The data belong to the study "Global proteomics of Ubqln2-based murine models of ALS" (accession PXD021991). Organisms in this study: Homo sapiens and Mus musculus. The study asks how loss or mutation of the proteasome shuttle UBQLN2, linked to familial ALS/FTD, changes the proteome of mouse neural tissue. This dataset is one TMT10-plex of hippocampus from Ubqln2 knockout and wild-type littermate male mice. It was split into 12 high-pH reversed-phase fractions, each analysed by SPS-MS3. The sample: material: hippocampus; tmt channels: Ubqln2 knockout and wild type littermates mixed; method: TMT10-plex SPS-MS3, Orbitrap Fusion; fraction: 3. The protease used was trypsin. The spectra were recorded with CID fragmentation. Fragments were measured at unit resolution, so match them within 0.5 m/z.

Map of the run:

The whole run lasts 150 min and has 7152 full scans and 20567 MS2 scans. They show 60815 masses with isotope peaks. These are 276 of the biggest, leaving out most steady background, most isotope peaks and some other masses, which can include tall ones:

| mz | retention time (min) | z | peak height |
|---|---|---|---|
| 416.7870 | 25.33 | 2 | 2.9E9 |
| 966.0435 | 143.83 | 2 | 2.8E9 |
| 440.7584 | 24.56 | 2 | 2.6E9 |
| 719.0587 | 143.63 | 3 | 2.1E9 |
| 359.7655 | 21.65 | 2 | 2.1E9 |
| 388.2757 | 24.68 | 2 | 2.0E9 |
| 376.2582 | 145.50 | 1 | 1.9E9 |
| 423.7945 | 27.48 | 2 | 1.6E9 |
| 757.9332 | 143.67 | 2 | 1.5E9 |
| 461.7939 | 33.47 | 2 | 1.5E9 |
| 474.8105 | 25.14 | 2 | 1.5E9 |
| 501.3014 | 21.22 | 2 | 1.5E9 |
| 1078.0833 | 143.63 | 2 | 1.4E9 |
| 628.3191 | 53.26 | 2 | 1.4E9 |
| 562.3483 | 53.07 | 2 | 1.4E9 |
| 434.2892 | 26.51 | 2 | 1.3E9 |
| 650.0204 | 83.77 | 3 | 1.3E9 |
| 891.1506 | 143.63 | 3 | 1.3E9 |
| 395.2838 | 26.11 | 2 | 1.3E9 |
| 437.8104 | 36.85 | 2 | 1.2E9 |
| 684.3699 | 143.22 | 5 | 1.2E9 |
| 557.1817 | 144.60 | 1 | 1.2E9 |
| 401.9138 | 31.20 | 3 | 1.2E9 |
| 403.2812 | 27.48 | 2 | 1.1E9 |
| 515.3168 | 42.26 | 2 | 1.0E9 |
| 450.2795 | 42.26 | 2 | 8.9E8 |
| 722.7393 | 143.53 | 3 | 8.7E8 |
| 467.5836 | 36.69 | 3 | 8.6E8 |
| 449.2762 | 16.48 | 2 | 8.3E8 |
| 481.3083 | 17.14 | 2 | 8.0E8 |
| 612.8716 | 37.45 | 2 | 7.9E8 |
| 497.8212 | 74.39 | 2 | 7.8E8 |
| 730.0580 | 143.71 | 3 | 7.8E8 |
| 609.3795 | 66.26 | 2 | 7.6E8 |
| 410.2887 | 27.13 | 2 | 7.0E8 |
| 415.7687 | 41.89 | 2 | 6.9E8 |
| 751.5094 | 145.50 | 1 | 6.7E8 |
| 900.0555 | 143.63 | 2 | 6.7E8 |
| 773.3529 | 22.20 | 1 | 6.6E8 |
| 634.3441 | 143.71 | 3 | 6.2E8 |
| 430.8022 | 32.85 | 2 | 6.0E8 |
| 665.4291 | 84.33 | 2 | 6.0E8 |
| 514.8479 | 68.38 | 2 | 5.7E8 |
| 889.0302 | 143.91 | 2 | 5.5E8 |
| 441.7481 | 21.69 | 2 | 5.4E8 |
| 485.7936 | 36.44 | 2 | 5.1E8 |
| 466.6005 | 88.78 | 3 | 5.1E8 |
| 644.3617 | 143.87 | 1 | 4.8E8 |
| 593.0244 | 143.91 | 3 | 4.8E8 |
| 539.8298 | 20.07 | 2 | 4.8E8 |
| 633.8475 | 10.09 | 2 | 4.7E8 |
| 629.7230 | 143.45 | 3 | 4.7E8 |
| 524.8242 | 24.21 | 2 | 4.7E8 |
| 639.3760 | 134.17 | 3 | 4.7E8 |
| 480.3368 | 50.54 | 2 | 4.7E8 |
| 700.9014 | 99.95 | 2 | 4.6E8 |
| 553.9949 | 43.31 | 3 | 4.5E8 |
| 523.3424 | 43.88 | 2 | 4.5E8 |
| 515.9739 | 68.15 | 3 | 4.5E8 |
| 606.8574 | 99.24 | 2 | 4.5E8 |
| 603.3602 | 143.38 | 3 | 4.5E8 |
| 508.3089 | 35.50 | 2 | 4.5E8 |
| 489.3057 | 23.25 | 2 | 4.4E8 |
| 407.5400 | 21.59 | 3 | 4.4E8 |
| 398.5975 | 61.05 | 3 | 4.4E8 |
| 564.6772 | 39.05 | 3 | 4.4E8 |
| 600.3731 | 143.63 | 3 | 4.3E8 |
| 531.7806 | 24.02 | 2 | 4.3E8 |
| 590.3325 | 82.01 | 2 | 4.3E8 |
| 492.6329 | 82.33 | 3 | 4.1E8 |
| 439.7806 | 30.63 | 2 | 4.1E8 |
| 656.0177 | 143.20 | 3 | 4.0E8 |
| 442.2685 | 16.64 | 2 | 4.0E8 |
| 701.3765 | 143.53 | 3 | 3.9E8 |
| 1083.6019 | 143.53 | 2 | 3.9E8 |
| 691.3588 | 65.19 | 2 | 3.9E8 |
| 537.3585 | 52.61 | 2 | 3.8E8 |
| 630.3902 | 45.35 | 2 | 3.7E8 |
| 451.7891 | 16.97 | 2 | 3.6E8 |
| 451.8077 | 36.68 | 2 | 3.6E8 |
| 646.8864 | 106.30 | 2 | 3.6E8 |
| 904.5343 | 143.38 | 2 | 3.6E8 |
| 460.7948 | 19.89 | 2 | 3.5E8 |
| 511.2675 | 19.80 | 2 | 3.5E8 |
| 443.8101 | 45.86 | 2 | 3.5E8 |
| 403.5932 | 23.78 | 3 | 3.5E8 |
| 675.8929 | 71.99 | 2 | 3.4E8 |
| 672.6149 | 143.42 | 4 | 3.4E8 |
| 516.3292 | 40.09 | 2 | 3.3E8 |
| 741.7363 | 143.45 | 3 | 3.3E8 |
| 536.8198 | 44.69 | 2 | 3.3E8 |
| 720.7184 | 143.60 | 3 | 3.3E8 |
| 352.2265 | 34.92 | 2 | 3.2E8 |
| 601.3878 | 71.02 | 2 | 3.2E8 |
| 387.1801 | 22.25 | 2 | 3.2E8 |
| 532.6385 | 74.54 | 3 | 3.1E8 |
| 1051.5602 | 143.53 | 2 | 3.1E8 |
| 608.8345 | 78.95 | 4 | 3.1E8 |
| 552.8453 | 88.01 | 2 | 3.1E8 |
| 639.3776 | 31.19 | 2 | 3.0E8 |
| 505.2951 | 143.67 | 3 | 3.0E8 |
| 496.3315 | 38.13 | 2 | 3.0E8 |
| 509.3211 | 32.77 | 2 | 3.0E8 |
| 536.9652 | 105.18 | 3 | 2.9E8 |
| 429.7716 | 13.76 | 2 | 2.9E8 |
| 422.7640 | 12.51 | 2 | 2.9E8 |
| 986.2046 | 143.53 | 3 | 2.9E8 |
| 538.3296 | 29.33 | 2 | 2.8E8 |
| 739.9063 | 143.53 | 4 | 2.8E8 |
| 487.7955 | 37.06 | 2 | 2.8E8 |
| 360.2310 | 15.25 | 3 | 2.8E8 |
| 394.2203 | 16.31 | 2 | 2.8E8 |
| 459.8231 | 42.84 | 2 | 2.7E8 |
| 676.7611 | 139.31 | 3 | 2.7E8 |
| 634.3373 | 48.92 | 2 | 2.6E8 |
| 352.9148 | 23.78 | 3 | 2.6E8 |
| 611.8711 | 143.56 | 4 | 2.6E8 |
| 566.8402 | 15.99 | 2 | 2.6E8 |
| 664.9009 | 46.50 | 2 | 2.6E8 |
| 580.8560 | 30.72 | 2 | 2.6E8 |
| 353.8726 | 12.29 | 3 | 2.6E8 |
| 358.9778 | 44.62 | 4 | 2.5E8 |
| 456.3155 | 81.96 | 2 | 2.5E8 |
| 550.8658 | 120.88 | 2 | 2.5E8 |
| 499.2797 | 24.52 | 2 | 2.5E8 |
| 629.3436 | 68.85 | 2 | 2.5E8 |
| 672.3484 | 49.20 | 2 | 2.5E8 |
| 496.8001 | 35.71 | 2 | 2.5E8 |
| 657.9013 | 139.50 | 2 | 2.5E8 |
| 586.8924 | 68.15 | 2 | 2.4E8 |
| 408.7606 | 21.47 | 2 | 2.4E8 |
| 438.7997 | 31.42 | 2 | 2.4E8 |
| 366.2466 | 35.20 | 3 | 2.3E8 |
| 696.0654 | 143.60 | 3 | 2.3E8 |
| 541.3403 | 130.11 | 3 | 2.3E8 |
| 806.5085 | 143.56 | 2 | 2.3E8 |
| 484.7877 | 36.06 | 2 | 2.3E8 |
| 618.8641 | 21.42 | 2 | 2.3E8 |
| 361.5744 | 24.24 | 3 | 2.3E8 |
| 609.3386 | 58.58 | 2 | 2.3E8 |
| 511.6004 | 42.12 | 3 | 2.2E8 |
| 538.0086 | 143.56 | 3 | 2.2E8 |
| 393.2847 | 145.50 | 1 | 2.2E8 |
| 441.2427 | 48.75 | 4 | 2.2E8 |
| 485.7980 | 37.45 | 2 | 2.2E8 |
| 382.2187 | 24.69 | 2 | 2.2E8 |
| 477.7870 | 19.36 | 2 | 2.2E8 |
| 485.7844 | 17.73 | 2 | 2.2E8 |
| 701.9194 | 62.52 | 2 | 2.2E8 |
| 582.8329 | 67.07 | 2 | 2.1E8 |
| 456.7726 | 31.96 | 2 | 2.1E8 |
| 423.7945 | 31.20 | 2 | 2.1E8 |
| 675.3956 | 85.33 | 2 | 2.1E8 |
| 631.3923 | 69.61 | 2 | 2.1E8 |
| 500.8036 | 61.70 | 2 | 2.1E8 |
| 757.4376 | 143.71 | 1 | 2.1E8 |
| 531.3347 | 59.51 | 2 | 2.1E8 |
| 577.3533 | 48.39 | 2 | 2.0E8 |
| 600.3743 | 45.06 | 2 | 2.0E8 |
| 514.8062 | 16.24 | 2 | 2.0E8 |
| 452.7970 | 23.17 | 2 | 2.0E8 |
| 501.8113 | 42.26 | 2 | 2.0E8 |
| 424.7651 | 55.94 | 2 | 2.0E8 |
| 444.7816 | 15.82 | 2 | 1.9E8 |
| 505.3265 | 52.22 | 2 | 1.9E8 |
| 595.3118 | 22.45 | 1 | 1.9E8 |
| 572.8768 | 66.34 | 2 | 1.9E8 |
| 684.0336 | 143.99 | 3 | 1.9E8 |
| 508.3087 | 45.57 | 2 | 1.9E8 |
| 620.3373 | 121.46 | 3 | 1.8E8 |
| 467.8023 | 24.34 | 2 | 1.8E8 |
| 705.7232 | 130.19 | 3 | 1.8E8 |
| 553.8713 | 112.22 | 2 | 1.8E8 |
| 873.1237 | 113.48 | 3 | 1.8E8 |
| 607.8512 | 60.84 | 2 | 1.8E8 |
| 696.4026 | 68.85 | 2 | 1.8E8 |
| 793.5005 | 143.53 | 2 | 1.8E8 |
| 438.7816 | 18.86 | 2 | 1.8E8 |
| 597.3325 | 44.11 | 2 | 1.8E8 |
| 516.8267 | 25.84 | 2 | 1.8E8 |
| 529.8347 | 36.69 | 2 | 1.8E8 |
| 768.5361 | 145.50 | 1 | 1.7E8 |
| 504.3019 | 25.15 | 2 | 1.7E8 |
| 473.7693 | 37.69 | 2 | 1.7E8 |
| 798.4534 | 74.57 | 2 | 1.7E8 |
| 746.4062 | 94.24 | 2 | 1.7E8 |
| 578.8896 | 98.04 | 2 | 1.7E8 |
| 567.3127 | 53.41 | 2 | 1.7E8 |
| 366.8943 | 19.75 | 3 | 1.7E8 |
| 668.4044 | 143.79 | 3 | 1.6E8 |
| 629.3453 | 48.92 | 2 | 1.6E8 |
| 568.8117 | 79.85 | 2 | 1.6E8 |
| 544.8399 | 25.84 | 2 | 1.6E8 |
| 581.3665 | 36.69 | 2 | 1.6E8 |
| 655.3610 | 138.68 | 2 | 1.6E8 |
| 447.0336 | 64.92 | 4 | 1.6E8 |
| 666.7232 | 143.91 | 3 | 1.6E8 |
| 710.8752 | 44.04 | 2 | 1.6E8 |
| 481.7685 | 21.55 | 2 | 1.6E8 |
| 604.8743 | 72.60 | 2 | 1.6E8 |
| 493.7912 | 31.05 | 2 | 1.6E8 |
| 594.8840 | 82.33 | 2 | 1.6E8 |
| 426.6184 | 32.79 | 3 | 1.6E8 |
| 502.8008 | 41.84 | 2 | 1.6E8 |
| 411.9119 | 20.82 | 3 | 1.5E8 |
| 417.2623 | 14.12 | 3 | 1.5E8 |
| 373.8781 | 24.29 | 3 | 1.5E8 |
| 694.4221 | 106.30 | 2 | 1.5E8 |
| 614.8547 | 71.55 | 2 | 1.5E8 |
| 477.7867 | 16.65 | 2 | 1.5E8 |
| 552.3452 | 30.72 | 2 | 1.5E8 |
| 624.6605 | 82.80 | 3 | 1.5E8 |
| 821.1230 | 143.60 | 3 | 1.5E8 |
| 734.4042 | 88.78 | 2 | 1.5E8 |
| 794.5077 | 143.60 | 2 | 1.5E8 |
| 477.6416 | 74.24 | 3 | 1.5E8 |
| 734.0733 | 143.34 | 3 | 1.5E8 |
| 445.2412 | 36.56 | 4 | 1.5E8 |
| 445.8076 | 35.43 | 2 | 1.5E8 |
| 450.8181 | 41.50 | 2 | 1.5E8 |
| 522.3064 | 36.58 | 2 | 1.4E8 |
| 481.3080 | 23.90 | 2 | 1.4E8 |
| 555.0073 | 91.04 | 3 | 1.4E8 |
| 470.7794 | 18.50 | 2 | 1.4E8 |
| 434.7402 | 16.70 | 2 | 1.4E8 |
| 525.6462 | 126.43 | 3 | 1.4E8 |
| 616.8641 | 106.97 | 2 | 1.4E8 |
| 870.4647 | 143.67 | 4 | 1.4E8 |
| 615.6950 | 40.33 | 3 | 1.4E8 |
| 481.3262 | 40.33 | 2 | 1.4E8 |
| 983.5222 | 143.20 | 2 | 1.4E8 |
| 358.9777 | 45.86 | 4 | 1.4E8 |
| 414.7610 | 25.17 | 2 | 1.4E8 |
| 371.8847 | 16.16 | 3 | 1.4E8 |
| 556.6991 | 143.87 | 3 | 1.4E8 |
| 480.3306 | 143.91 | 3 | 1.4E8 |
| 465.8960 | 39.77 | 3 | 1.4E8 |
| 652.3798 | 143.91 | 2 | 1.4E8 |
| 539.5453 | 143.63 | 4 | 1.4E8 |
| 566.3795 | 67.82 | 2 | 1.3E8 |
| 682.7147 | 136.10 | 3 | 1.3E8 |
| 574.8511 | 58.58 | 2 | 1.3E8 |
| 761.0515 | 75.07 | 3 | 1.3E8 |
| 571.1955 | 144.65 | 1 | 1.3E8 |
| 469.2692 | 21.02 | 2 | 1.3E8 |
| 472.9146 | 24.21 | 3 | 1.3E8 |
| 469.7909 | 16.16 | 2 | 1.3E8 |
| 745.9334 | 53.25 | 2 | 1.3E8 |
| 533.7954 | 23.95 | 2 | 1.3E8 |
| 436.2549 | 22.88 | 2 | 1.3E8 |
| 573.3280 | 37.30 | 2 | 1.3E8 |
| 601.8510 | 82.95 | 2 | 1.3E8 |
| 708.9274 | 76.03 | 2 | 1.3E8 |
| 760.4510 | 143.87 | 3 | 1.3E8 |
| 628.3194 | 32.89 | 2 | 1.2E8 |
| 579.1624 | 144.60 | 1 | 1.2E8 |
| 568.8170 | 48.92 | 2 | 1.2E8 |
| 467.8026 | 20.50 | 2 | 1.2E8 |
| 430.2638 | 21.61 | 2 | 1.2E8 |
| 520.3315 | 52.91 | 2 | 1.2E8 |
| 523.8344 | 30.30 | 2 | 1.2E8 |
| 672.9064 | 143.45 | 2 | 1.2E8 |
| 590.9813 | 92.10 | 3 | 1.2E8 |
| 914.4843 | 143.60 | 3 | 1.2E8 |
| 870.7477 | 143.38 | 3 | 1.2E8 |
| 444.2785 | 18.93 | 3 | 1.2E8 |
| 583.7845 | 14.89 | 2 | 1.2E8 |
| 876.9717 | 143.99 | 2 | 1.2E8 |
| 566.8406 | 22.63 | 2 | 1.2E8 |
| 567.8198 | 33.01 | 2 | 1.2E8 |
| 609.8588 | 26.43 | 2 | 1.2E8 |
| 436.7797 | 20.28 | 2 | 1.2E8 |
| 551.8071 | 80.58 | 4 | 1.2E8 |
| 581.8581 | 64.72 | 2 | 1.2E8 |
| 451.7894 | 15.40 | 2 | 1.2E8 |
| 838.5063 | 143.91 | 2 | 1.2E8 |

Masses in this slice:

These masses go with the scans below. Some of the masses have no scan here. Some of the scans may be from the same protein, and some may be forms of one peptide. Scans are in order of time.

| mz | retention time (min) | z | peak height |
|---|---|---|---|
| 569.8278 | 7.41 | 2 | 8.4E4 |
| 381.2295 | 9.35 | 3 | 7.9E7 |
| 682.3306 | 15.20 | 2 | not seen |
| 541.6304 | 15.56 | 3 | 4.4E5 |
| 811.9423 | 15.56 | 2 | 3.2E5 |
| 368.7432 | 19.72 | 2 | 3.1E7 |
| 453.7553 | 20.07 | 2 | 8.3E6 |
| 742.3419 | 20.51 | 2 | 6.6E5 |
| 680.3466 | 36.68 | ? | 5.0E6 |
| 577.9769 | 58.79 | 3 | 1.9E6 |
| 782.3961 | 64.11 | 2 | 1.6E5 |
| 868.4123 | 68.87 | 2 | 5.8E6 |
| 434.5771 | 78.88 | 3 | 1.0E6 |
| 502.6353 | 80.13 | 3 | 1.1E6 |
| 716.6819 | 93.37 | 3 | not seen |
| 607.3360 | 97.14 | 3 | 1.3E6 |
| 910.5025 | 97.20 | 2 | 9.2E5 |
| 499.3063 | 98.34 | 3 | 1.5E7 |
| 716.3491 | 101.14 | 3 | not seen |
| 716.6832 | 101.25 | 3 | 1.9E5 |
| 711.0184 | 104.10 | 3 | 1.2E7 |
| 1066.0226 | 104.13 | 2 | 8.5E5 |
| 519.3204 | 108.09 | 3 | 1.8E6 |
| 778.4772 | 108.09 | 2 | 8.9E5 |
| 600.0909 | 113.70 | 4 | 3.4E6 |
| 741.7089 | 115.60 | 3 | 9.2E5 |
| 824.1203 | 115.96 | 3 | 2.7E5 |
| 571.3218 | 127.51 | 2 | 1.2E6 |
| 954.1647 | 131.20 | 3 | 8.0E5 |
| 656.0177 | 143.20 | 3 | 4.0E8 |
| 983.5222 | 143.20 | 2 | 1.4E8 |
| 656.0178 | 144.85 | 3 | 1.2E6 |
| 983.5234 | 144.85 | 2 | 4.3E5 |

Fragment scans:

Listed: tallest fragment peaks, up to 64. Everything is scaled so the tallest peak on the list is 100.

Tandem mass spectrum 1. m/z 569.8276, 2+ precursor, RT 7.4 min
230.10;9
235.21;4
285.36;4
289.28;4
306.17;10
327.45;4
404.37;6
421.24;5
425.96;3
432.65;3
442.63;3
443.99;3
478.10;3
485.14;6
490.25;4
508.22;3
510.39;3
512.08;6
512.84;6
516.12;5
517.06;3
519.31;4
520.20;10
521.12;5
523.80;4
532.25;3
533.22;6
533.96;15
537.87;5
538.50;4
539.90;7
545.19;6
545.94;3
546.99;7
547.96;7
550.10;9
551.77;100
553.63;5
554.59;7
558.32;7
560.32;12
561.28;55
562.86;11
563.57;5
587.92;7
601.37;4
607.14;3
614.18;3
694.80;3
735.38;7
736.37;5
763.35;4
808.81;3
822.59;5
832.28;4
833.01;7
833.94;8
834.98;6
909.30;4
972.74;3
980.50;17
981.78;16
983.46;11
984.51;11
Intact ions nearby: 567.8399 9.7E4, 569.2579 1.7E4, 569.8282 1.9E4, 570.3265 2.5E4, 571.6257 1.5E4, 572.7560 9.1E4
Proposed peptide: [TMT6plex]-SSAGSGSK[TMT6plex] (fairly high)
Source protein: Zinc finger SWIM domain-containing protein 8 (Zswim8, Q3UHH1)
Peak assignments: 520.20: y3 | 532.25: b4 | 763.35: b7 | 601.37: b5-H2O | 289.28: a1 | 561.28: p-H2O^2

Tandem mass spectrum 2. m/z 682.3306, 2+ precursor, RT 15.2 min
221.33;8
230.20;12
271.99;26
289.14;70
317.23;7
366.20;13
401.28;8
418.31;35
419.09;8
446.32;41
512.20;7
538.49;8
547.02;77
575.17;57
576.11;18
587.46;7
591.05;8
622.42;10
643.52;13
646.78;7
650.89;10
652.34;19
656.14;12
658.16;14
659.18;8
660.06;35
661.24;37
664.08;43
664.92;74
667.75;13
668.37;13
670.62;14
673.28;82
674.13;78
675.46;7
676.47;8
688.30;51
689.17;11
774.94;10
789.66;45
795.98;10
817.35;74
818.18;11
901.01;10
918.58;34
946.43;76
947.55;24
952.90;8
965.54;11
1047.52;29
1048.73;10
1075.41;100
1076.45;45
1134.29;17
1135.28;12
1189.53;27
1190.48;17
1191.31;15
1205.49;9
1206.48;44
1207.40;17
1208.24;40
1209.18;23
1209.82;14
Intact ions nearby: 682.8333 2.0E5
Proposed peptide: [TMT6plex]-SEEIEEENR (high)
Source protein: RILP-like protein 1 (Rilpl1, Q9JJC6)
Peak assignments: 547.02: y4 | 676.47: y5 | 918.58: y7 | 1047.52: y8 | 317.23: b1 | 446.32: b2 | 575.17: b3 | 688.30: b4 | 817.35: b5 | 946.43: b6 | 1075.41: b7 | 1189.53: b8 | 401.28: y3-NH3 | 289.14: y2 or a1 | 418.31: y3 or a2 | 673.28: p-H2O^2 | 576.11: b3 isotope | 689.17: b4 isotope | 818.18: b5 isotope | 947.55: b6 isotope | 1076.45: b7 isotope | 1190.48: b8 isotope

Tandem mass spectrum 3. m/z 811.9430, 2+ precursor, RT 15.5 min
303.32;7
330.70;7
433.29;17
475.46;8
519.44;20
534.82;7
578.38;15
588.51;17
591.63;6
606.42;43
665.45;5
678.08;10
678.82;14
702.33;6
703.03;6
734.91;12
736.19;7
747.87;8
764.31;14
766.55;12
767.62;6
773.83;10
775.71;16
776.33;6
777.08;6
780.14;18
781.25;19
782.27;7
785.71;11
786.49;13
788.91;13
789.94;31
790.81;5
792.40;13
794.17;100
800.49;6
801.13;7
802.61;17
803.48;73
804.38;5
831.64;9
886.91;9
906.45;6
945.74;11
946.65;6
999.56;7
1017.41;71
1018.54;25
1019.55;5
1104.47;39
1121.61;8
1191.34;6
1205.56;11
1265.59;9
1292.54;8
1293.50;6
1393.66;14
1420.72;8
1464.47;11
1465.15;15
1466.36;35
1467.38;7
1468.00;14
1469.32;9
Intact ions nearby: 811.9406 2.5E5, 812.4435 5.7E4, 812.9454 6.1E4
Proposed peptide: [TMT6plex]-TSTSPQNSGTGK[TMT6plex] (high)
Source protein: Germinal-center associated nuclear protein (Mcm3ap, Q9WUU9)
Peak assignments: 433.29: y2 | 792.40: y6 | 1017.41: y8 | 1104.47: y9 | 1205.56: y10 | 1292.54: y11 | 519.44: b3 | 606.42: b4 | 831.64: b6 | 999.56: y8-H2O | 588.51: b4-H2O | 303.32: a1 | 578.38: a4 | 1018.54: y8 isotope | 1293.50: y11 isotope

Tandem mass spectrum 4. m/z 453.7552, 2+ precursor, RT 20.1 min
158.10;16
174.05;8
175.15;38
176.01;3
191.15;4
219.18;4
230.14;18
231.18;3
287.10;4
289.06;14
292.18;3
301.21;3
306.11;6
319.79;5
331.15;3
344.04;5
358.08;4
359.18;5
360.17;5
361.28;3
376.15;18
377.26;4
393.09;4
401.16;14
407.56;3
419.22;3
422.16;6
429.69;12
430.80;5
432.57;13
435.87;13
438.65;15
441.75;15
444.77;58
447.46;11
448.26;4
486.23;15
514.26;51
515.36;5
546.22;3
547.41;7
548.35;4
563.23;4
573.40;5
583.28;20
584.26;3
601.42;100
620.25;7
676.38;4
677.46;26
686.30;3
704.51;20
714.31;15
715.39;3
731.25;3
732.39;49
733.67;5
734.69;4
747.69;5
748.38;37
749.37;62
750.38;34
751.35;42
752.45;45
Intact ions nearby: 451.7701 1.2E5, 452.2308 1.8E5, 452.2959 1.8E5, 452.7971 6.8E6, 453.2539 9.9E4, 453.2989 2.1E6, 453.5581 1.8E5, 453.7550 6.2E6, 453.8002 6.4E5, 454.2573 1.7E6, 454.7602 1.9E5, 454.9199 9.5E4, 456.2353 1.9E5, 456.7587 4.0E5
Proposed peptide: [TMT6plex]-GGGISMR (high)
Source protein: a variant or close relative of Eukaryotic translation initiation factor 4 gamma 3 (Eif4g3, Q80XI3)
Peak assignments: 175.15: y1 | 306.11: y2 | 393.09: y3 | 563.23: y5 | 620.25: y6 | 287.10: b1 | 401.16: b3 | 514.26: b4 | 601.42: b5 | 732.39: b6 | 158.10: y1-NH3 | 289.06: y2-NH3 | 376.15: y3-NH3 | 546.22: y5-NH3 | 583.28: b5-H2O | 714.31: b6-H2O | 444.77: p-H2O^2 | 377.26: y3-NH3 isotope | 515.36: b4 isotope | 584.26: b5-H2O isotope | 715.39: b6-H2O isotope

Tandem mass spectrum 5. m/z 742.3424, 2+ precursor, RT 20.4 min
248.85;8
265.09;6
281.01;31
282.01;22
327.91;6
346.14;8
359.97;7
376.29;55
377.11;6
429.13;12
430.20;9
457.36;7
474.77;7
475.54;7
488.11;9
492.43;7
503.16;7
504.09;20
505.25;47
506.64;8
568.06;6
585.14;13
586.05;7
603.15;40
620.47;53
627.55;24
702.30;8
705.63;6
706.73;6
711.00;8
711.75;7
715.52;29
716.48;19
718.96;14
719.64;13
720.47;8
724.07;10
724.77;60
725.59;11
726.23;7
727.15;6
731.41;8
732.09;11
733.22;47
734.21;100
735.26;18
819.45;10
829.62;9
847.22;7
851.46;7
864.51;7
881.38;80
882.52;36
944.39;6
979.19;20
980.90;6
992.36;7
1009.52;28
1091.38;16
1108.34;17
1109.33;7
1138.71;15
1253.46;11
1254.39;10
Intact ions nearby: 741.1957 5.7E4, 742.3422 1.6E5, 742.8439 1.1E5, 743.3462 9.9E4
Proposed peptide: TEDEQFNDEK[TMT6plex] (high)
Source protein: Calcium-binding protein 39 (Cab39, Q06138)
Peak assignments: 376.29: y1 | 505.25: y2 | 620.47: y3 | 734.21: y4 | 881.38: y5 | 1009.52: y6 | 1138.71: y7 | 1253.46: y8 | 627.55: y8^2 | 346.14: b3 | 603.15: b5 | 979.19: b8 | 1108.34: b9 | 488.11: y2-NH3 | 992.36: y6-NH3 | 327.91: b3-H2O | 585.14: b5-H2O | 732.09: b6-H2O | 847.22: b7-NH3 | 1091.38: b9-NH3 | 733.22: p-H2O^2 | 377.11: y1 isotope | 735.26: y4 isotope | 882.52: y5 isotope | 1109.33: b9 isotope | 1254.39: y8 isotope

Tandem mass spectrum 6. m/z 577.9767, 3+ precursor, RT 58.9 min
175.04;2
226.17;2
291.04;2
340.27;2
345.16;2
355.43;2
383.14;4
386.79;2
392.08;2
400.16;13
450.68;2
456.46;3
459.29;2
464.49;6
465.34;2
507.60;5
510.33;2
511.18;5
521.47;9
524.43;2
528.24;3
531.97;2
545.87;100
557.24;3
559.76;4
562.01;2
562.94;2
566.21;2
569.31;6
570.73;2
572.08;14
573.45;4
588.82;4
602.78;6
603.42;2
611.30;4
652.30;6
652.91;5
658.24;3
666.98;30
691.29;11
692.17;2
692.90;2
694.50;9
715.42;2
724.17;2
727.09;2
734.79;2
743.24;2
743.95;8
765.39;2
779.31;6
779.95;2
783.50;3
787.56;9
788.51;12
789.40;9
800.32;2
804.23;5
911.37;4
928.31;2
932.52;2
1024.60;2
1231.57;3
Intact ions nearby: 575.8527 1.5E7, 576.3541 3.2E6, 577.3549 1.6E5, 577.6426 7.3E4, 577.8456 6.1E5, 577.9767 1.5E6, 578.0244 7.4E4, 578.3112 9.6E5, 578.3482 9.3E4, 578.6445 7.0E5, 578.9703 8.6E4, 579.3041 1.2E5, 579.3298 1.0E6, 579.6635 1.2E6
Proposed peptide: [TMT6plex]-DRPAMQLYQPGAR (high)
Source protein: UPF3 regulator of nonsense transcripts homolog B (yeast) (Upf3b, Q3ULL6)
Peak assignments: 400.16: y4 | 528.24: y5 | 691.29: y6 | 804.23: y7 | 932.52: y8 | 1231.57: y11 | 694.50: y12^2 | 521.47: b7^2 | 602.78: b8^2 | 666.98: b9^2 | 743.95: b11^2 | 779.31: b12^2 | 383.14: y4-NH3 | 511.18: y5-NH3 | 652.30: b4-NH3 | 911.37: b6-NH3 | 734.79: b11-H2O^2 | 572.08: p-H2O^3 | 692.17: y6 isotope

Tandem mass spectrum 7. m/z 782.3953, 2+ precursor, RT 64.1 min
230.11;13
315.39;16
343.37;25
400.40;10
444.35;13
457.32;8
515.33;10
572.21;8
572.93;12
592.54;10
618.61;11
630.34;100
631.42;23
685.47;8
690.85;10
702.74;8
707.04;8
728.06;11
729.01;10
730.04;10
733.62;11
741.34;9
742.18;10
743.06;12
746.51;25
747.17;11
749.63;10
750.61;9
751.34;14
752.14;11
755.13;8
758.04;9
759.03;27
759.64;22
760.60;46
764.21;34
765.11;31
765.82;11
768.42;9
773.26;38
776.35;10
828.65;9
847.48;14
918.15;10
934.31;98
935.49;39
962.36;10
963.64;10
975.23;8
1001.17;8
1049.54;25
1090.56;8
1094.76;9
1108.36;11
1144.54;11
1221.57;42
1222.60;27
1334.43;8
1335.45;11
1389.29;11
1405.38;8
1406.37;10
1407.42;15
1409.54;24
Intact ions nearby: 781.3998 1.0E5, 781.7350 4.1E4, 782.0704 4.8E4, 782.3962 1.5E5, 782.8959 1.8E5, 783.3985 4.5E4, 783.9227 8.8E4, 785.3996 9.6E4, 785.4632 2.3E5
Proposed peptide: [TMT6plex]-LTADGC[Carbamidomethyl]C[Carbamidomethyl]TLPAR (high)
Source protein: Cysteine-rich motor neuron 1 protein (Crim1, Q9JLL0)
Peak assignments: 934.31: y8 | 1049.54: y9 | 1221.57: y11 | 444.35: b2 | 515.33: b3 | 630.34: b4 | 847.48: b6 | 1108.36: b8 | 1090.56: b8-H2O | 315.39: a1 | 343.37: b1 or y3 | 773.26: p-H2O^2 | 631.42: b4 isotope | 935.49: y8 isotope | 1222.60: y11 isotope

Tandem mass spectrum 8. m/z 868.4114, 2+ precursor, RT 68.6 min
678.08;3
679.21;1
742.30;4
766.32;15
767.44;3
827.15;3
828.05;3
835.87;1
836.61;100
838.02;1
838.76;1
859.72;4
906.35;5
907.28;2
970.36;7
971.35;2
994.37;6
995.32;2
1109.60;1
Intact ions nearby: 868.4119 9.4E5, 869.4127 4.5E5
Proposed peptide: [TMT6plex]-SM[Oxidation]YDLDGNGYISR (medium)
Source protein: Neuron-specific calcium-binding protein hippocalcin (Hpca, P84075) (or a close relative), if the peptide is right
Peak assignments: 766.32: y7 | 994.37: y9 | 742.30: b4 | 970.36: b6 | 767.44: y7 isotope | 971.35: b6 isotope | 995.32: y9 isotope

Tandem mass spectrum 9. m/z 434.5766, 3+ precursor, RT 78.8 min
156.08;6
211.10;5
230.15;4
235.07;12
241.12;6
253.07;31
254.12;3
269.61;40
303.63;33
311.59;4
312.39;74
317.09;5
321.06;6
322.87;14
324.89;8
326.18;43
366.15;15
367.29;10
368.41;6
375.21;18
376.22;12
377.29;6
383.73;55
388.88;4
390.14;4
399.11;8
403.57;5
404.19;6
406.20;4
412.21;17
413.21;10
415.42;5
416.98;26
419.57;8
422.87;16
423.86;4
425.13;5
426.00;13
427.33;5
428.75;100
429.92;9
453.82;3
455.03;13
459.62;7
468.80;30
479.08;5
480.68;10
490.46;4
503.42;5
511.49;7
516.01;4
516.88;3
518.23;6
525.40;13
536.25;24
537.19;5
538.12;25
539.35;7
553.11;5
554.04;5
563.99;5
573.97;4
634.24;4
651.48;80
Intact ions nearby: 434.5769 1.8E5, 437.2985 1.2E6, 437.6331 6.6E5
Proposed peptide: [TMT6plex]-HNGIDGLIPH (high)
Source protein: SLIT-ROBO Rho GTPase-activating protein 2 (Srgap2, Q91Z67)
Peak assignments: 156.08: y1 | 253.07: y2 | 366.15: y3 | 536.25: y5 | 538.12: b3 | 269.61: b3^2 | 383.73: b5^2 | 412.21: b6^2 | 525.40: b8^2 | 235.07: y2-H2O | 326.18: y6^2 or b4^2 | 651.48: b4 or y6 | 428.75: p-H2O^3 | 537.19: y5 isotope

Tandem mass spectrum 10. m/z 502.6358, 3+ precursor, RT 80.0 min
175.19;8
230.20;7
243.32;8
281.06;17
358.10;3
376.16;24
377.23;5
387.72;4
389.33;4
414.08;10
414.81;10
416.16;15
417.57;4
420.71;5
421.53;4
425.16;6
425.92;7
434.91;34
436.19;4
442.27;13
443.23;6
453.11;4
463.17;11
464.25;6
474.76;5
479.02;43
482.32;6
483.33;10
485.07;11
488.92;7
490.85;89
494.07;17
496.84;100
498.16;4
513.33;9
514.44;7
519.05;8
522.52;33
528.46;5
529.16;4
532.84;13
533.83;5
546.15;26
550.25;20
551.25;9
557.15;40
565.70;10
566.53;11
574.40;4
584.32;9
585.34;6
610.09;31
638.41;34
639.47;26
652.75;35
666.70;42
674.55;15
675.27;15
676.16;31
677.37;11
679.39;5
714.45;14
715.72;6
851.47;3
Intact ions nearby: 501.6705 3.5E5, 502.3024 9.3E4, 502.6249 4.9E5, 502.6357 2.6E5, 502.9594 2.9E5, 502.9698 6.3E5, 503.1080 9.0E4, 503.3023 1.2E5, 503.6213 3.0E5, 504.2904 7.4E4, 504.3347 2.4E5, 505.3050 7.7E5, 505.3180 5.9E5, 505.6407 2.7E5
Proposed peptide: [TMT6plex]-WPAQRPVPGIR (high)
Source protein: Leucine-rich repeat and fibronectin type III domain-containing protein 1 (Lrfn1, Q2WF71)
Peak assignments: 175.19: y1 | 442.27: y4 | 638.41: y6 | 546.15: y10^2 | 416.16: b1 | 513.33: b2 | 584.32: b3 | 434.91: b5^2 | 483.33: b6^2 | 532.84: b7^2 | 610.09: b9^2 | 666.70: b10^2 | 496.84: p-H2O^3

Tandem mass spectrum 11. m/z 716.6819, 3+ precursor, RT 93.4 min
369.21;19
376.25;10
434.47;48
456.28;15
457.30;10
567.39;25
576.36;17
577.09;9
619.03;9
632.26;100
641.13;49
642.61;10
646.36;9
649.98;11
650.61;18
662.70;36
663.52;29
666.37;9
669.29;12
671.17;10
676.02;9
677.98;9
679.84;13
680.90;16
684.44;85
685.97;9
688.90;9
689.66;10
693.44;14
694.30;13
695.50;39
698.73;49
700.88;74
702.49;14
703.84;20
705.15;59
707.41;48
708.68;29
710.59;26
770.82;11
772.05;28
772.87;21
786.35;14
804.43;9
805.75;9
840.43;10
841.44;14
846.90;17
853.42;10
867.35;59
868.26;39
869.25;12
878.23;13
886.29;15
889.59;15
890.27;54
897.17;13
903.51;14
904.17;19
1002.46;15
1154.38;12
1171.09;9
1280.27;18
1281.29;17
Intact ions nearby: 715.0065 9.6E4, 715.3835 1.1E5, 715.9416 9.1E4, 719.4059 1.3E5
Proposed peptide: [TMT6plex]-M[Oxidation]SLQVMDTEPEGQSPPR at M+1 (fairly high) or [TMT6plex]-M[Oxidation]SLQVMDTEPEGQ[Deamidated]SPPR (very low) or [TMT6plex]-MSLQVM[Oxidation]DTEPEGQSPPR at M+1 (very low)
Source protein: Phospholipid phosphatase-related protein type 4 (Plppr4, Q7TME0)
Peak assignments for the first candidate: 369.21: y3 | 456.28: y4 | 641.13: y6 | 867.35: y8 | 434.47: y8^2 | 886.29: y16^2 | 577.09: b3 | 705.15: b4 | 804.43: b5 | 576.36: b8^2 | 1280.27: b9 | 890.27: b14^2 | 786.35: b5-H2O or y14^2 | 868.26: y8 isotope | 1281.29: b9 isotope

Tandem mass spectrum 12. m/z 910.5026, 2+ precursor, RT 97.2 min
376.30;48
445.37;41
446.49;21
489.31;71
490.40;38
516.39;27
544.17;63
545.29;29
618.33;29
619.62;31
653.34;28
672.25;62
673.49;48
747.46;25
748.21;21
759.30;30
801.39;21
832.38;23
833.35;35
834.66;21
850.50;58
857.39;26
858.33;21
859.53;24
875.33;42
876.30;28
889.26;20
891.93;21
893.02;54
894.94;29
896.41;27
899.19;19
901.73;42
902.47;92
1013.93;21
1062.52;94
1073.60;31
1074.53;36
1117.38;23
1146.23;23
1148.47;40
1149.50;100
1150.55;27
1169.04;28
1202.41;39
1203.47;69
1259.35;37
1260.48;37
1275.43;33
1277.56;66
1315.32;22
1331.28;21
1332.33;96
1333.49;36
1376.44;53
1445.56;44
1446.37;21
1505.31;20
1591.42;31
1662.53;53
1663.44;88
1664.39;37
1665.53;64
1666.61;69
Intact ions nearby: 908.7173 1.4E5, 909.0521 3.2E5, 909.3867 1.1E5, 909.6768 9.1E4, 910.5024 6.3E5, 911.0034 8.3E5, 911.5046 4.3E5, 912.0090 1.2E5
Proposed peptide: [TMT6plex]-SQVQSWQEELK[TMT6plex] (high)
Source protein: Nesprin-1 (Syne1, Q6ZWR6)
Peak assignments: 376.30: y1 | 489.31: y2 | 618.33: y3 | 747.46: y4 | 875.33: y5 | 1148.47: y7 | 445.37: b2 | 544.17: b3 | 672.25: b4 | 759.30: b5 | 1073.60: b7 | 1202.41: b8 | 1331.28: b9 | 857.39: y5-H2O | 516.39: a3 | 901.73: p-H2O^2 | 545.29: b3 isotope | 876.30: y5 isotope

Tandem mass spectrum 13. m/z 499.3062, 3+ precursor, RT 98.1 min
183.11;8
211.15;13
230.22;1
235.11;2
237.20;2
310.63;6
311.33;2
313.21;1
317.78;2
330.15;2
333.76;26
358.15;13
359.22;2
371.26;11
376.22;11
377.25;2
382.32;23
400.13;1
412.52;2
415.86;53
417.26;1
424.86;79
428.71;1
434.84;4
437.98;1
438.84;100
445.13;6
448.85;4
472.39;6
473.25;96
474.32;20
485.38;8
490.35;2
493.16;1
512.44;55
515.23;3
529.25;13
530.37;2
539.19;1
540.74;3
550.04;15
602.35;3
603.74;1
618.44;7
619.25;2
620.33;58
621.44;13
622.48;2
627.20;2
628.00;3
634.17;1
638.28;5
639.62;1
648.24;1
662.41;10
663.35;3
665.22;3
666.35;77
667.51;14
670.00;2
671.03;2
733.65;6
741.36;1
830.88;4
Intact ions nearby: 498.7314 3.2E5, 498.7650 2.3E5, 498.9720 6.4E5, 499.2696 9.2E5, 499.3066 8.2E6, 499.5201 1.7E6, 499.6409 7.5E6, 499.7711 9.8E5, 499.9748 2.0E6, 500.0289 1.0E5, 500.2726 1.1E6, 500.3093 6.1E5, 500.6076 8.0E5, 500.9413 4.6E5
Proposed peptide: [TMT6plex]-GLEHPLFPK[TMT6plex] (high)
Source protein: SLIT-ROBO Rho GTPase-activating protein 2 (Srgap2, Q91Z67)
Peak assignments: 376.22: y1 | 473.25: y2 | 237.20: y2^2 | 620.33: y3 | 310.63: y3^2 | 415.86: y5^2 | 529.25: b3 | 666.35: b4 | 333.76: b4^2 | 382.32: b5^2 | 438.84: b6^2 | 512.44: b7^2 | 602.35: y3-H2O | 358.15: y1-H2O or y4-H2O^2 | 377.25: y1 isotope | 474.32: y2 isotope | 530.37: b3 isotope | 621.44: y3 isotope | 667.51: b4 isotope

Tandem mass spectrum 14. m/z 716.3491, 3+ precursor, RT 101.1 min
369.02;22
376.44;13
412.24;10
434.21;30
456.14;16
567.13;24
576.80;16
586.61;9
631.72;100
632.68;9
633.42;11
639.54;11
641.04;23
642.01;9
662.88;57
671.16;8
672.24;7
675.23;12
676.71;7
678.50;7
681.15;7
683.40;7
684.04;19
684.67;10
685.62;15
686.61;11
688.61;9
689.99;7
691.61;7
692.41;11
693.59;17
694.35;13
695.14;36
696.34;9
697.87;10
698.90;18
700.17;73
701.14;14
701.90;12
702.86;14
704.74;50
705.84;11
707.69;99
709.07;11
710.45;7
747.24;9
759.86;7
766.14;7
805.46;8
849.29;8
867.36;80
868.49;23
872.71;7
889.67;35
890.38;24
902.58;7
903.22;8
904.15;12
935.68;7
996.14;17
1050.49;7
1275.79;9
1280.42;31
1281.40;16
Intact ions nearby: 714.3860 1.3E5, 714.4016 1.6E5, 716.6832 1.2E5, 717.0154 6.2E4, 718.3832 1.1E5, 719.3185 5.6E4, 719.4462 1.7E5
Proposed peptide: [TMT6plex]-M[Oxidation]SLQVMDTEPEGQSPPR (fairly high) or [TMT6plex]-MSLQVM[Oxidation]DTEPEGQSPPR (very low)
The doubt is over which residue is modified.
Source protein: Phospholipid phosphatase-related protein type 4 (Plppr4, Q7TME0)
Peak assignments for the first candidate: 369.02: y3 | 456.14: y4 | 867.36: y8 | 434.21: y8^2 | 996.14: y9 | 1050.49: b7 | 1280.42: b9 | 889.67: b14^2 | 631.72: b9-H2O^2 | 567.13: y5-NH3 or b8-H2O^2 | 641.04: y6 or b9^2 | 710.45: p-H2O^3 | 868.49: y8 isotope | 1281.40: b9 isotope

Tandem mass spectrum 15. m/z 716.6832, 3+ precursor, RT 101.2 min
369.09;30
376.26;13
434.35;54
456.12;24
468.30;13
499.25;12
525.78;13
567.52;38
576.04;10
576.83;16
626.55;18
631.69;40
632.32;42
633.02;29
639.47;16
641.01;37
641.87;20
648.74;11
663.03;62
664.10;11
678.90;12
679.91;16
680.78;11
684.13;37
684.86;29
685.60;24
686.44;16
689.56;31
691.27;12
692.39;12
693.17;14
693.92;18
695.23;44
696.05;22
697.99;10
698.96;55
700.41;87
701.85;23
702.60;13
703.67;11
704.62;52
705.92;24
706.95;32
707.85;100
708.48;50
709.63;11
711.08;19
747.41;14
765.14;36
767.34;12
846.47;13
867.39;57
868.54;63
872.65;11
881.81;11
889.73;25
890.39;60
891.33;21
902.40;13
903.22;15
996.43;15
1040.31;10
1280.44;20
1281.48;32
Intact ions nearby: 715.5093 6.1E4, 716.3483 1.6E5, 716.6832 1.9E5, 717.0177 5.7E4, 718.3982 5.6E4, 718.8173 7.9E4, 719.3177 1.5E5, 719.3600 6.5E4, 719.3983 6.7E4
Proposed peptide: [TMT6plex]-MSLQVM[Oxidation]DTEPEGQSPPR at M+1 (medium) or [TMT6plex]-M[Oxidation]SLQVMDTEPEGQSPPR at M+1 (very low)
The doubt is over which residue is modified.
Source protein: Phospholipid phosphatase-related protein type 4 (Plppr4, Q7TME0)
Peak assignments for the first candidate: 369.09: y3 | 456.12: y4 | 867.39: y8 | 434.35: y8^2 | 996.43: y9 | 576.04: b8^2 | 1280.44: b9 | 689.56: b10^2 | 846.47: b13^2 | 890.39: b14^2 | 631.69: b9-H2O^2 | 641.01: b9^2 or y6

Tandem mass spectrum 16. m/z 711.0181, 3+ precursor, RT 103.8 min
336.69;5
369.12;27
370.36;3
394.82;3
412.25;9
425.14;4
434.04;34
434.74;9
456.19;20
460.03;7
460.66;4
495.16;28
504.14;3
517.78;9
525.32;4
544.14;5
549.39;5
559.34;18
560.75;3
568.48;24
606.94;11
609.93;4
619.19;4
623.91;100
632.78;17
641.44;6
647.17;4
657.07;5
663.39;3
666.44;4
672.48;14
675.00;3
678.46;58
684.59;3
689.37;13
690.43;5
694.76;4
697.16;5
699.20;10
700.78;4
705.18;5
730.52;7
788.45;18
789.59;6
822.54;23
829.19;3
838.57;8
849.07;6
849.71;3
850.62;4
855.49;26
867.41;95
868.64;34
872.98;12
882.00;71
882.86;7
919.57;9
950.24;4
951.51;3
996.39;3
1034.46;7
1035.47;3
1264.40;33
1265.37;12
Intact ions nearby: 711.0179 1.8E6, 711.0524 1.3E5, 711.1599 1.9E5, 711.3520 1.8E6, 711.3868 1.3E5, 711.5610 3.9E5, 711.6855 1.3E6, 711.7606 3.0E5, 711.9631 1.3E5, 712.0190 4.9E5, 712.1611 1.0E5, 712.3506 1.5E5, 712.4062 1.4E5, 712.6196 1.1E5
Relative to scan 14, this peptide measures about 15.99 Da lighter. Shared peaks include scan 14's y3, y4, y8, y8^2 and y9. Moved by the same mass, divided by the ion's charge: that scan's b7 to 1034.46, b14^2 to 882.00.
Proposed peptide: [TMT6plex]-MSLQVMDTEPEGQSPPR (high)
Source protein: Phospholipid phosphatase-related protein type 4 (Plppr4, Q7TME0)
Peak assignments: 369.12: y3 | 456.19: y4 | 641.44: y6 | 867.41: y8 | 434.04: y8^2 | 996.39: y9 | 549.39: y10^2 | 606.94: y11^2 | 689.37: b4 | 788.45: b5 | 919.57: b6 | 1034.46: b7 | 517.78: b7^2 | 568.48: b8^2 | 632.78: b9^2 | 838.57: b13^2 | 882.00: b14^2 | 559.34: b8-H2O^2 | 623.91: b9-H2O^2 | 872.98: b14-H2O^2 | 672.48: y12^2 or b10-H2O^2 | 690.43: b4 isotope | 789.59: b5 isotope | 1035.47: b7 isotope

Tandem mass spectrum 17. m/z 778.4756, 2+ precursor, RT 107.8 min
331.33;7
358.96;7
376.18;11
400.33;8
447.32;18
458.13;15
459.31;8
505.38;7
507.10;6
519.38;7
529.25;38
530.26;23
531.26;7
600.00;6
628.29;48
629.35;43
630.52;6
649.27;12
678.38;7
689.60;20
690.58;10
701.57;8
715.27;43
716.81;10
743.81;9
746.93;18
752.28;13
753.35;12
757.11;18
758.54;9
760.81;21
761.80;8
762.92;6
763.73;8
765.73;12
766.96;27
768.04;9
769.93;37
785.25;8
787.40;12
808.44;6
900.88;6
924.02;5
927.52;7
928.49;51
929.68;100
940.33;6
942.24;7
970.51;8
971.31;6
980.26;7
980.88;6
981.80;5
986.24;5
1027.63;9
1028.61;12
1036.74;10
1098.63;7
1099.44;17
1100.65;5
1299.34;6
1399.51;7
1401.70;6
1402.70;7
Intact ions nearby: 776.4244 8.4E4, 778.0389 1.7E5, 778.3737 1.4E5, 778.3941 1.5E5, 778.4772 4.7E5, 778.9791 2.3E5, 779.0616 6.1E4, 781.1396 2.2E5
Proposed peptide: [TMT6plex]-EVAVPAAIEAK[TMT6plex] (high)
Source protein: Leucine-rich repeat and fibronectin type III domain-containing protein 1 (Lrfn1, Q2WF71)
Peak assignments: 376.18: y1 | 447.32: y2 | 689.60: y4 | 928.49: y7 | 1027.63: y8 | 1098.63: y9 | 458.13: b2 | 529.25: b3 | 628.29: b4 | 331.33: a1 | 690.58: y4 isotope

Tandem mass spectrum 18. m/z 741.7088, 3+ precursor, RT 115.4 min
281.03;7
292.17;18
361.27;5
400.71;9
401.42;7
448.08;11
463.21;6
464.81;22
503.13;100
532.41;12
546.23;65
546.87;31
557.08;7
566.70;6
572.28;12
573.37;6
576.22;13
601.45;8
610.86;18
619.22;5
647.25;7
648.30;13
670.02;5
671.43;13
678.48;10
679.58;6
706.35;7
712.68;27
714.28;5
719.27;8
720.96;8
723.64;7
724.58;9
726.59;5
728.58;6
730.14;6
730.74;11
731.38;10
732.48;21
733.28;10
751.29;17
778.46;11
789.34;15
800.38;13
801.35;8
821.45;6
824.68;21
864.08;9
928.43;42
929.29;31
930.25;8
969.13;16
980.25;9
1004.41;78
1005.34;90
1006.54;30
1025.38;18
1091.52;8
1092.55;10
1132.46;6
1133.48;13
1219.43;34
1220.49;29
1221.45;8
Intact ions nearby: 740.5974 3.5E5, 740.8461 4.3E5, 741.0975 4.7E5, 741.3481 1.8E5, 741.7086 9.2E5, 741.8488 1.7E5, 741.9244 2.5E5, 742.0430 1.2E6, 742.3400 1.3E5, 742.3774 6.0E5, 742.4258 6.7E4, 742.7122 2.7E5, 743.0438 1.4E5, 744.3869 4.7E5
Proposed peptide: [TMT6plex]-TLQVEQYQPEMAQC[Carbamidomethyl]LR (high)
Source protein: Probable proton-coupled zinc antiporter SLC30A3 (Slc30a3, P97441)
Peak assignments: 448.08: y3 | 576.22: y4 | 647.25: y5 | 1004.41: y8 | 503.13: y8^2 | 1132.46: y9 | 566.70: y9^2 | 648.30: y10^2 | 712.68: y11^2 | 572.28: b3 | 671.43: b4 | 800.38: b5 | 400.71: b5^2 | 928.43: b6 | 464.81: b6^2 | 1091.52: b7 | 546.23: b7^2 | 789.34: b11^2 | 824.68: b12^2 | 1025.38: b15^2 | 601.45: b8-H2O^2 | 714.28: b10-H2O^2 | 573.37: b3 isotope | 801.35: b5 isotope | 929.29: b6 isotope

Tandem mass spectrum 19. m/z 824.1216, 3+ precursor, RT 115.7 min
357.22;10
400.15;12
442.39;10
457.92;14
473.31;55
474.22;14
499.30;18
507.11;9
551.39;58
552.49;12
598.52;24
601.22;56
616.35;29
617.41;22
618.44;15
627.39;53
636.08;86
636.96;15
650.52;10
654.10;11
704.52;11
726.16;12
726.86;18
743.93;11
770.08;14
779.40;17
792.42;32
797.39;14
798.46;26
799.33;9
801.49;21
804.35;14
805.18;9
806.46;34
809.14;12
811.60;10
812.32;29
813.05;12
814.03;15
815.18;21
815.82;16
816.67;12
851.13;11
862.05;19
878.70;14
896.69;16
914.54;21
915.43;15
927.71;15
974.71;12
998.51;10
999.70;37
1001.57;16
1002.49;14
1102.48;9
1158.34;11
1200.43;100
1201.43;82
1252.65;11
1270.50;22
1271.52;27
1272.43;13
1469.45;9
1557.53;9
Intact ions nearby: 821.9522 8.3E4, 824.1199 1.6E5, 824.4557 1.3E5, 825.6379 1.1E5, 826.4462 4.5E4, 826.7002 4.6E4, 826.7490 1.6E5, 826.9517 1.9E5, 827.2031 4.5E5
Proposed peptide: [TMT6plex]-SEGIPSTEAVPTASPLSGSPK[TMT6plex] (fairly high)
Source protein: Mitogen-activated protein kinase kinase kinase 13 (Map3k13, Q1HKZ5)
Peak assignments: 473.31: y2 | 617.41: y4 | 704.52: y5 | 914.54: y7 | 457.92: y7^2 | 1001.57: y8 | 636.08: y11^2 | 616.35: b4 | 551.39: b9^2 | 601.22: b10^2 | 779.40: b14^2 | 927.71: b17^2 | 999.70: b19^2 | 1252.65: y11-H2O | 770.08: b14-H2O^2 | 474.22: y2 isotope | 915.43: y7 isotope

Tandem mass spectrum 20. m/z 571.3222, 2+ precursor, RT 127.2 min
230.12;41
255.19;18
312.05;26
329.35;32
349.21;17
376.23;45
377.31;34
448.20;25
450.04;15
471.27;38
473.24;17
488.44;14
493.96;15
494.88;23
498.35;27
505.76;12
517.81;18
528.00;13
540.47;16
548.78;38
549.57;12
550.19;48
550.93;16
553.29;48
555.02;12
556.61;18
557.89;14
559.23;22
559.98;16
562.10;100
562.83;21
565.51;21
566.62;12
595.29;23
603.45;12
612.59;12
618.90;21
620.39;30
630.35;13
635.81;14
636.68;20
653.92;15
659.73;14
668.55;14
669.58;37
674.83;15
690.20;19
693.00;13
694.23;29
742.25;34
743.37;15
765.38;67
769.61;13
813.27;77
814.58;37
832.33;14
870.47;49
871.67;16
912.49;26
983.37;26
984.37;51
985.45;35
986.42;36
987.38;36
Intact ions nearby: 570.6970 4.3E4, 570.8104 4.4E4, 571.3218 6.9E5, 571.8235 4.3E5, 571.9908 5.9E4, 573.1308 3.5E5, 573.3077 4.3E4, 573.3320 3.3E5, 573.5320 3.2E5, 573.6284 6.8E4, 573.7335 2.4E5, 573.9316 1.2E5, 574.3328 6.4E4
Proposed peptide: [TMT6plex]-FAFFAGPR (high)
Source protein: Netrin-G1 (Ntng1, Q8R4G0)
Peak assignments: 329.35: y3 | 694.23: y6 | 765.38: y7 | 448.20: b2 | 595.29: b3 | 742.25: b4 | 813.27: b5 | 870.47: b6 | 255.19: y2-NH3 | 312.05: y3-NH3 | 349.21: a1 | 562.10: p-H2O^2 | 743.37: b4 isotope | 871.67: b6 isotope

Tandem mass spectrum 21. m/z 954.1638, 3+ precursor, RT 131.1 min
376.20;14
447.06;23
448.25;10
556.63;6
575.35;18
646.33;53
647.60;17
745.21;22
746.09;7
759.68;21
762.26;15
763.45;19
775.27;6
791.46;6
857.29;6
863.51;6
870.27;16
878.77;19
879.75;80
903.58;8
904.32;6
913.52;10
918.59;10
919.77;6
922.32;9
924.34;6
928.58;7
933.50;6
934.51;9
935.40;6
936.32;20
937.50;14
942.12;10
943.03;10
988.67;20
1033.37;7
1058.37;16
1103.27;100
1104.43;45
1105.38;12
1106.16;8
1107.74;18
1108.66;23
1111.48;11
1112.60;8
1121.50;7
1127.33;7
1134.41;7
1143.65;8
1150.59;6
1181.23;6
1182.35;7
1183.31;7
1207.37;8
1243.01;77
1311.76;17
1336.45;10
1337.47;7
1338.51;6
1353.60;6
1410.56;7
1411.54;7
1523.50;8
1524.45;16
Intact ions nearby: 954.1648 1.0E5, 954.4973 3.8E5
Proposed peptide: [TMT6plex]-QC[Carbamidomethyl]QISAADPPLLSNDSGMVAQAK[TMT6plex] at M+1 (medium) or [TMT6plex]-QC[Carbamidomethyl]QISAADPPLLSN[Deamidated]DSGMVAQAK[TMT6plex] (very low) or [TMT6plex]-Q[Deamidated]C[Carbamidomethyl]QISAADPPLLSNDSGMVAQAK[TMT6plex] (very low)
The extra dalton could be deamidation or an isotope peak.
Source protein: G-protein coupled receptor-associated sorting protein 1 (Gprasp1, Q5U4C1)
Peak assignments for the first candidate: 376.20: y1 | 447.06: y2 | 575.35: y3 | 745.21: y5 | 933.50: y7 | 1336.45: y11 | 878.77: y15^2 | 936.32: y16^2 | 988.67: b7 | 1103.27: b8 | 1410.56: b11 | 1523.50: b12 | 762.26: b12^2 | 1058.37: b18^2 | 1207.37: b21^2 | 1243.01: b22^2 | 646.33: y4 or b3 | 1107.74: y20^2 or b19^2 | 448.25: y2 isotope | 746.09: y5 isotope | 1104.43: b8 isotope | 1337.47: y11 isotope | 1411.54: b11 isotope

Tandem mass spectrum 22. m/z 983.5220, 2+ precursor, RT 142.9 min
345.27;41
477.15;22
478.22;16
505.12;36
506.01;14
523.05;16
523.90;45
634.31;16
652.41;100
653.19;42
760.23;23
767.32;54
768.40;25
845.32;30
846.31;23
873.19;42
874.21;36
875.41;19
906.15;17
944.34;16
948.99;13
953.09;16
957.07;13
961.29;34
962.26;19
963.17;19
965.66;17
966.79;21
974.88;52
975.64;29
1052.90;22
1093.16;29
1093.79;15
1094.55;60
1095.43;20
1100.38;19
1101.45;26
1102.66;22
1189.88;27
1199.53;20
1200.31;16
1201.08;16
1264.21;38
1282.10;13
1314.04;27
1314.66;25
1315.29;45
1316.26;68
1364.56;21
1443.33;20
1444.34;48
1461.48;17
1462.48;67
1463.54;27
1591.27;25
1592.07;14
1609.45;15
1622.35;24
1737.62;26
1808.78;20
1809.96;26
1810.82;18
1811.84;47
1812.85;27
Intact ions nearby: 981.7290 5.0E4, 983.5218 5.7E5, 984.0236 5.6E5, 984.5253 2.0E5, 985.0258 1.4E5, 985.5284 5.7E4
Proposed peptide: [TMT6plex]-DC[Carbamidomethyl]PTGILNVDEFK[TMT6plex] (high)
Source protein: Neuron-specific calcium-binding protein hippocalcin (Hpca, P84075)
Peak assignments: 523.05: y2 | 652.41: y3 | 767.32: y4 | 1364.56: y10 | 345.27: b1 | 505.12: b2 | 760.23: b5 | 873.19: b6 | 1100.38: b8 | 1199.53: b9 | 1314.66: b10 | 634.31: y3-H2O | 477.15: a2 | 506.01: b2 isotope | 768.40: y4 isotope

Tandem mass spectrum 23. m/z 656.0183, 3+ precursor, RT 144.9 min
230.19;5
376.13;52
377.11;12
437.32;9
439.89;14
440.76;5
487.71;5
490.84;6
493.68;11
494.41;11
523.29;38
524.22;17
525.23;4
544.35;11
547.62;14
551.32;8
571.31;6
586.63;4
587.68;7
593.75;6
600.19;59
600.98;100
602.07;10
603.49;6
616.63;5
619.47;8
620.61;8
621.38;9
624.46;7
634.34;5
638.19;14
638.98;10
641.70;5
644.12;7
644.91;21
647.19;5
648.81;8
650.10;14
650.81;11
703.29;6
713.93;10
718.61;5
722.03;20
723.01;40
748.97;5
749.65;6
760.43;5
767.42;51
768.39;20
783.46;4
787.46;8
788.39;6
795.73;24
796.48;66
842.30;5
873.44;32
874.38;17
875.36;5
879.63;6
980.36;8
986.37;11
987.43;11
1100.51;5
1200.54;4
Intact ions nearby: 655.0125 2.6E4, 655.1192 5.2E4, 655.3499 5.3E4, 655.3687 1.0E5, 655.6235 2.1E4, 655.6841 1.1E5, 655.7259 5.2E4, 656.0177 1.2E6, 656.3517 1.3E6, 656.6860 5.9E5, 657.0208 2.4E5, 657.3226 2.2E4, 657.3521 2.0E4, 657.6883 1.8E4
The same neutral mass as scan 22, at another charge, but 2 min later. Recurring here: scan 22's b5, b6, b8, y2 and y4.
Proposed peptide: [TMT6plex]-DC[Carbamidomethyl]PTGILNVDEFK[TMT6plex] (high)
Source protein: Neuron-specific calcium-binding protein hippocalcin (Hpca, P84075)
Peak assignments: 376.13: y1 | 523.29: y2 | 767.42: y4 | 980.36: y6 | 490.84: y6^2 | 547.62: y7^2 | 703.29: b4 | 760.43: b5 | 873.44: b6 | 437.32: b6^2 | 986.37: b7 | 493.68: b7^2 | 1100.51: b8 | 600.19: b9^2 | 795.73: b12^2 | 634.34: y3-H2O | 648.81: b10-H2O^2 | 650.10: p-H2O^3 | 377.11: y1 isotope | 524.22: y2 isotope | 768.39: y4 isotope | 874.38: b6 isotope

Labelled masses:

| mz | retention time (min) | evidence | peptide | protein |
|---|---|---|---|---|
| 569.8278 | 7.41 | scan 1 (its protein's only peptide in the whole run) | [TMT6plex]-SSAGSGSK[TMT6plex] | Zswim8 (rests on one peptide) |
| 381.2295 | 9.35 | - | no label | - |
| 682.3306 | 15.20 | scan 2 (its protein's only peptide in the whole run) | [TMT6plex]-SEEIEEENR | Rilpl1 (rests on one peptide) |
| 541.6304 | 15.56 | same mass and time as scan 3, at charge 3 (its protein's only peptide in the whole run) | [TMT6plex]-TSTSPQNSGTGK[TMT6plex] | Mcm3ap (rests on one peptide) |
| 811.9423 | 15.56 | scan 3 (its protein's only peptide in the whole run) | [TMT6plex]-TSTSPQNSGTGK[TMT6plex] | Mcm3ap (rests on one peptide) |
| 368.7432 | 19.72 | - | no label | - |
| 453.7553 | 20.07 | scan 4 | [TMT6plex]-GGGISMR | a variant or close relative of Eif4g3 |
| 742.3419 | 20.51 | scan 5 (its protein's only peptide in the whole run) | TEDEQFNDEK[TMT6plex] | Cab39 (rests on one peptide) |
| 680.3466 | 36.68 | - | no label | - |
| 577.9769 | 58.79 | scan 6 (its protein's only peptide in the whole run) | [TMT6plex]-DRPAMQLYQPGAR | Upf3b (rests on one peptide) |
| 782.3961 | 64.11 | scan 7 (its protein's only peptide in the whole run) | [TMT6plex]-LTADGC[Carbamidomethyl]C[Carbamidomethyl]TLPAR | Crim1 (rests on one peptide) |
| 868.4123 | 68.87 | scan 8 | [TMT6plex]-SM[Oxidation]YDLDGNGYISR (uncertain) | Hpca (or a close relative), if the peptide is right |
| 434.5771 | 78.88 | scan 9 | [TMT6plex]-HNGIDGLIPH | Srgap2 |
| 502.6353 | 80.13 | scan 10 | [TMT6plex]-WPAQRPVPGIR | Lrfn1 |
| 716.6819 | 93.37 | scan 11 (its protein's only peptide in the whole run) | [TMT6plex]-M[Oxidation]SLQVMDTEPEGQSPPR at M+1 (modification uncertain) | Plppr4 (rests on one peptide) |
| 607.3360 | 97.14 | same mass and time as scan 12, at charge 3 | [TMT6plex]-SQVQSWQEELK[TMT6plex] | Syne1 |
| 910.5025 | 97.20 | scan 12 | [TMT6plex]-SQVQSWQEELK[TMT6plex] | Syne1 |
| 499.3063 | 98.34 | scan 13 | [TMT6plex]-GLEHPLFPK[TMT6plex] | Srgap2 |
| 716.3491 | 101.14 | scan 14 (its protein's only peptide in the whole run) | [TMT6plex]-M[Oxidation]SLQVMDTEPEGQSPPR (site uncertain) | Plppr4 (rests on one peptide) |
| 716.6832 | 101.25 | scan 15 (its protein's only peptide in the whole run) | [TMT6plex]-MSLQVM[Oxidation]DTEPEGQSPPR at M+1 (site uncertain) | Plppr4 (rests on one peptide) |
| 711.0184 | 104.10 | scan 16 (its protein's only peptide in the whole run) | [TMT6plex]-MSLQVMDTEPEGQSPPR | Plppr4 (rests on one peptide) |
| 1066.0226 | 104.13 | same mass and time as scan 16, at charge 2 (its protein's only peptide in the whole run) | [TMT6plex]-MSLQVMDTEPEGQSPPR | Plppr4 (rests on one peptide) |
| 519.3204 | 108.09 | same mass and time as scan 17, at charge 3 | [TMT6plex]-EVAVPAAIEAK[TMT6plex] | Lrfn1 |
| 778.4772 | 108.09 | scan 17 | [TMT6plex]-EVAVPAAIEAK[TMT6plex] | Lrfn1 |
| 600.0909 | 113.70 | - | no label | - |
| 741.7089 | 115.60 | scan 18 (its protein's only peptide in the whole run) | [TMT6plex]-TLQVEQYQPEMAQC[Carbamidomethyl]LR | Slc30a3 (rests on one peptide) |
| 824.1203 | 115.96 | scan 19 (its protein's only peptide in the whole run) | [TMT6plex]-SEGIPSTEAVPTASPLSGSPK[TMT6plex] | Map3k13 (rests on one peptide) |
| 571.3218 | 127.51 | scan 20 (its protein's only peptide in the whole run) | [TMT6plex]-FAFFAGPR | Ntng1 (rests on one peptide) |
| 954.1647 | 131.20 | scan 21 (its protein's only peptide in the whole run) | [TMT6plex]-QC[Carbamidomethyl]QISAADPPLLSNDSGMVAQAK[TMT6plex] at M+1 (uncertain) | Gprasp1 (rests on one peptide) |
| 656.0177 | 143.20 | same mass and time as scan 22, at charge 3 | [TMT6plex]-DC[Carbamidomethyl]PTGILNVDEFK[TMT6plex] | Hpca |
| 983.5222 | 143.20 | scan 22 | [TMT6plex]-DC[Carbamidomethyl]PTGILNVDEFK[TMT6plex] | Hpca |
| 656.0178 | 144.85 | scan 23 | [TMT6plex]-DC[Carbamidomethyl]PTGILNVDEFK[TMT6plex] | Hpca |
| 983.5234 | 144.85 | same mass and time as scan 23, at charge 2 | [TMT6plex]-DC[Carbamidomethyl]PTGILNVDEFK[TMT6plex] | Hpca |

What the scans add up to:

- Scans 9 and 13: 2 peptides of SLIT-ROBO Rho GTPase-activating protein 2 (Srgap2, Q91Z67). These scans cover residues 571-579 and 770-779 of its 1071 residues.
- Scans 10 and 17: 2 peptides of Leucine-rich repeat and fibronectin type III domain-containing protein 1 (Lrfn1, Q2WF71). These scans cover residues 442-452 and 609-619 of its 766 residues.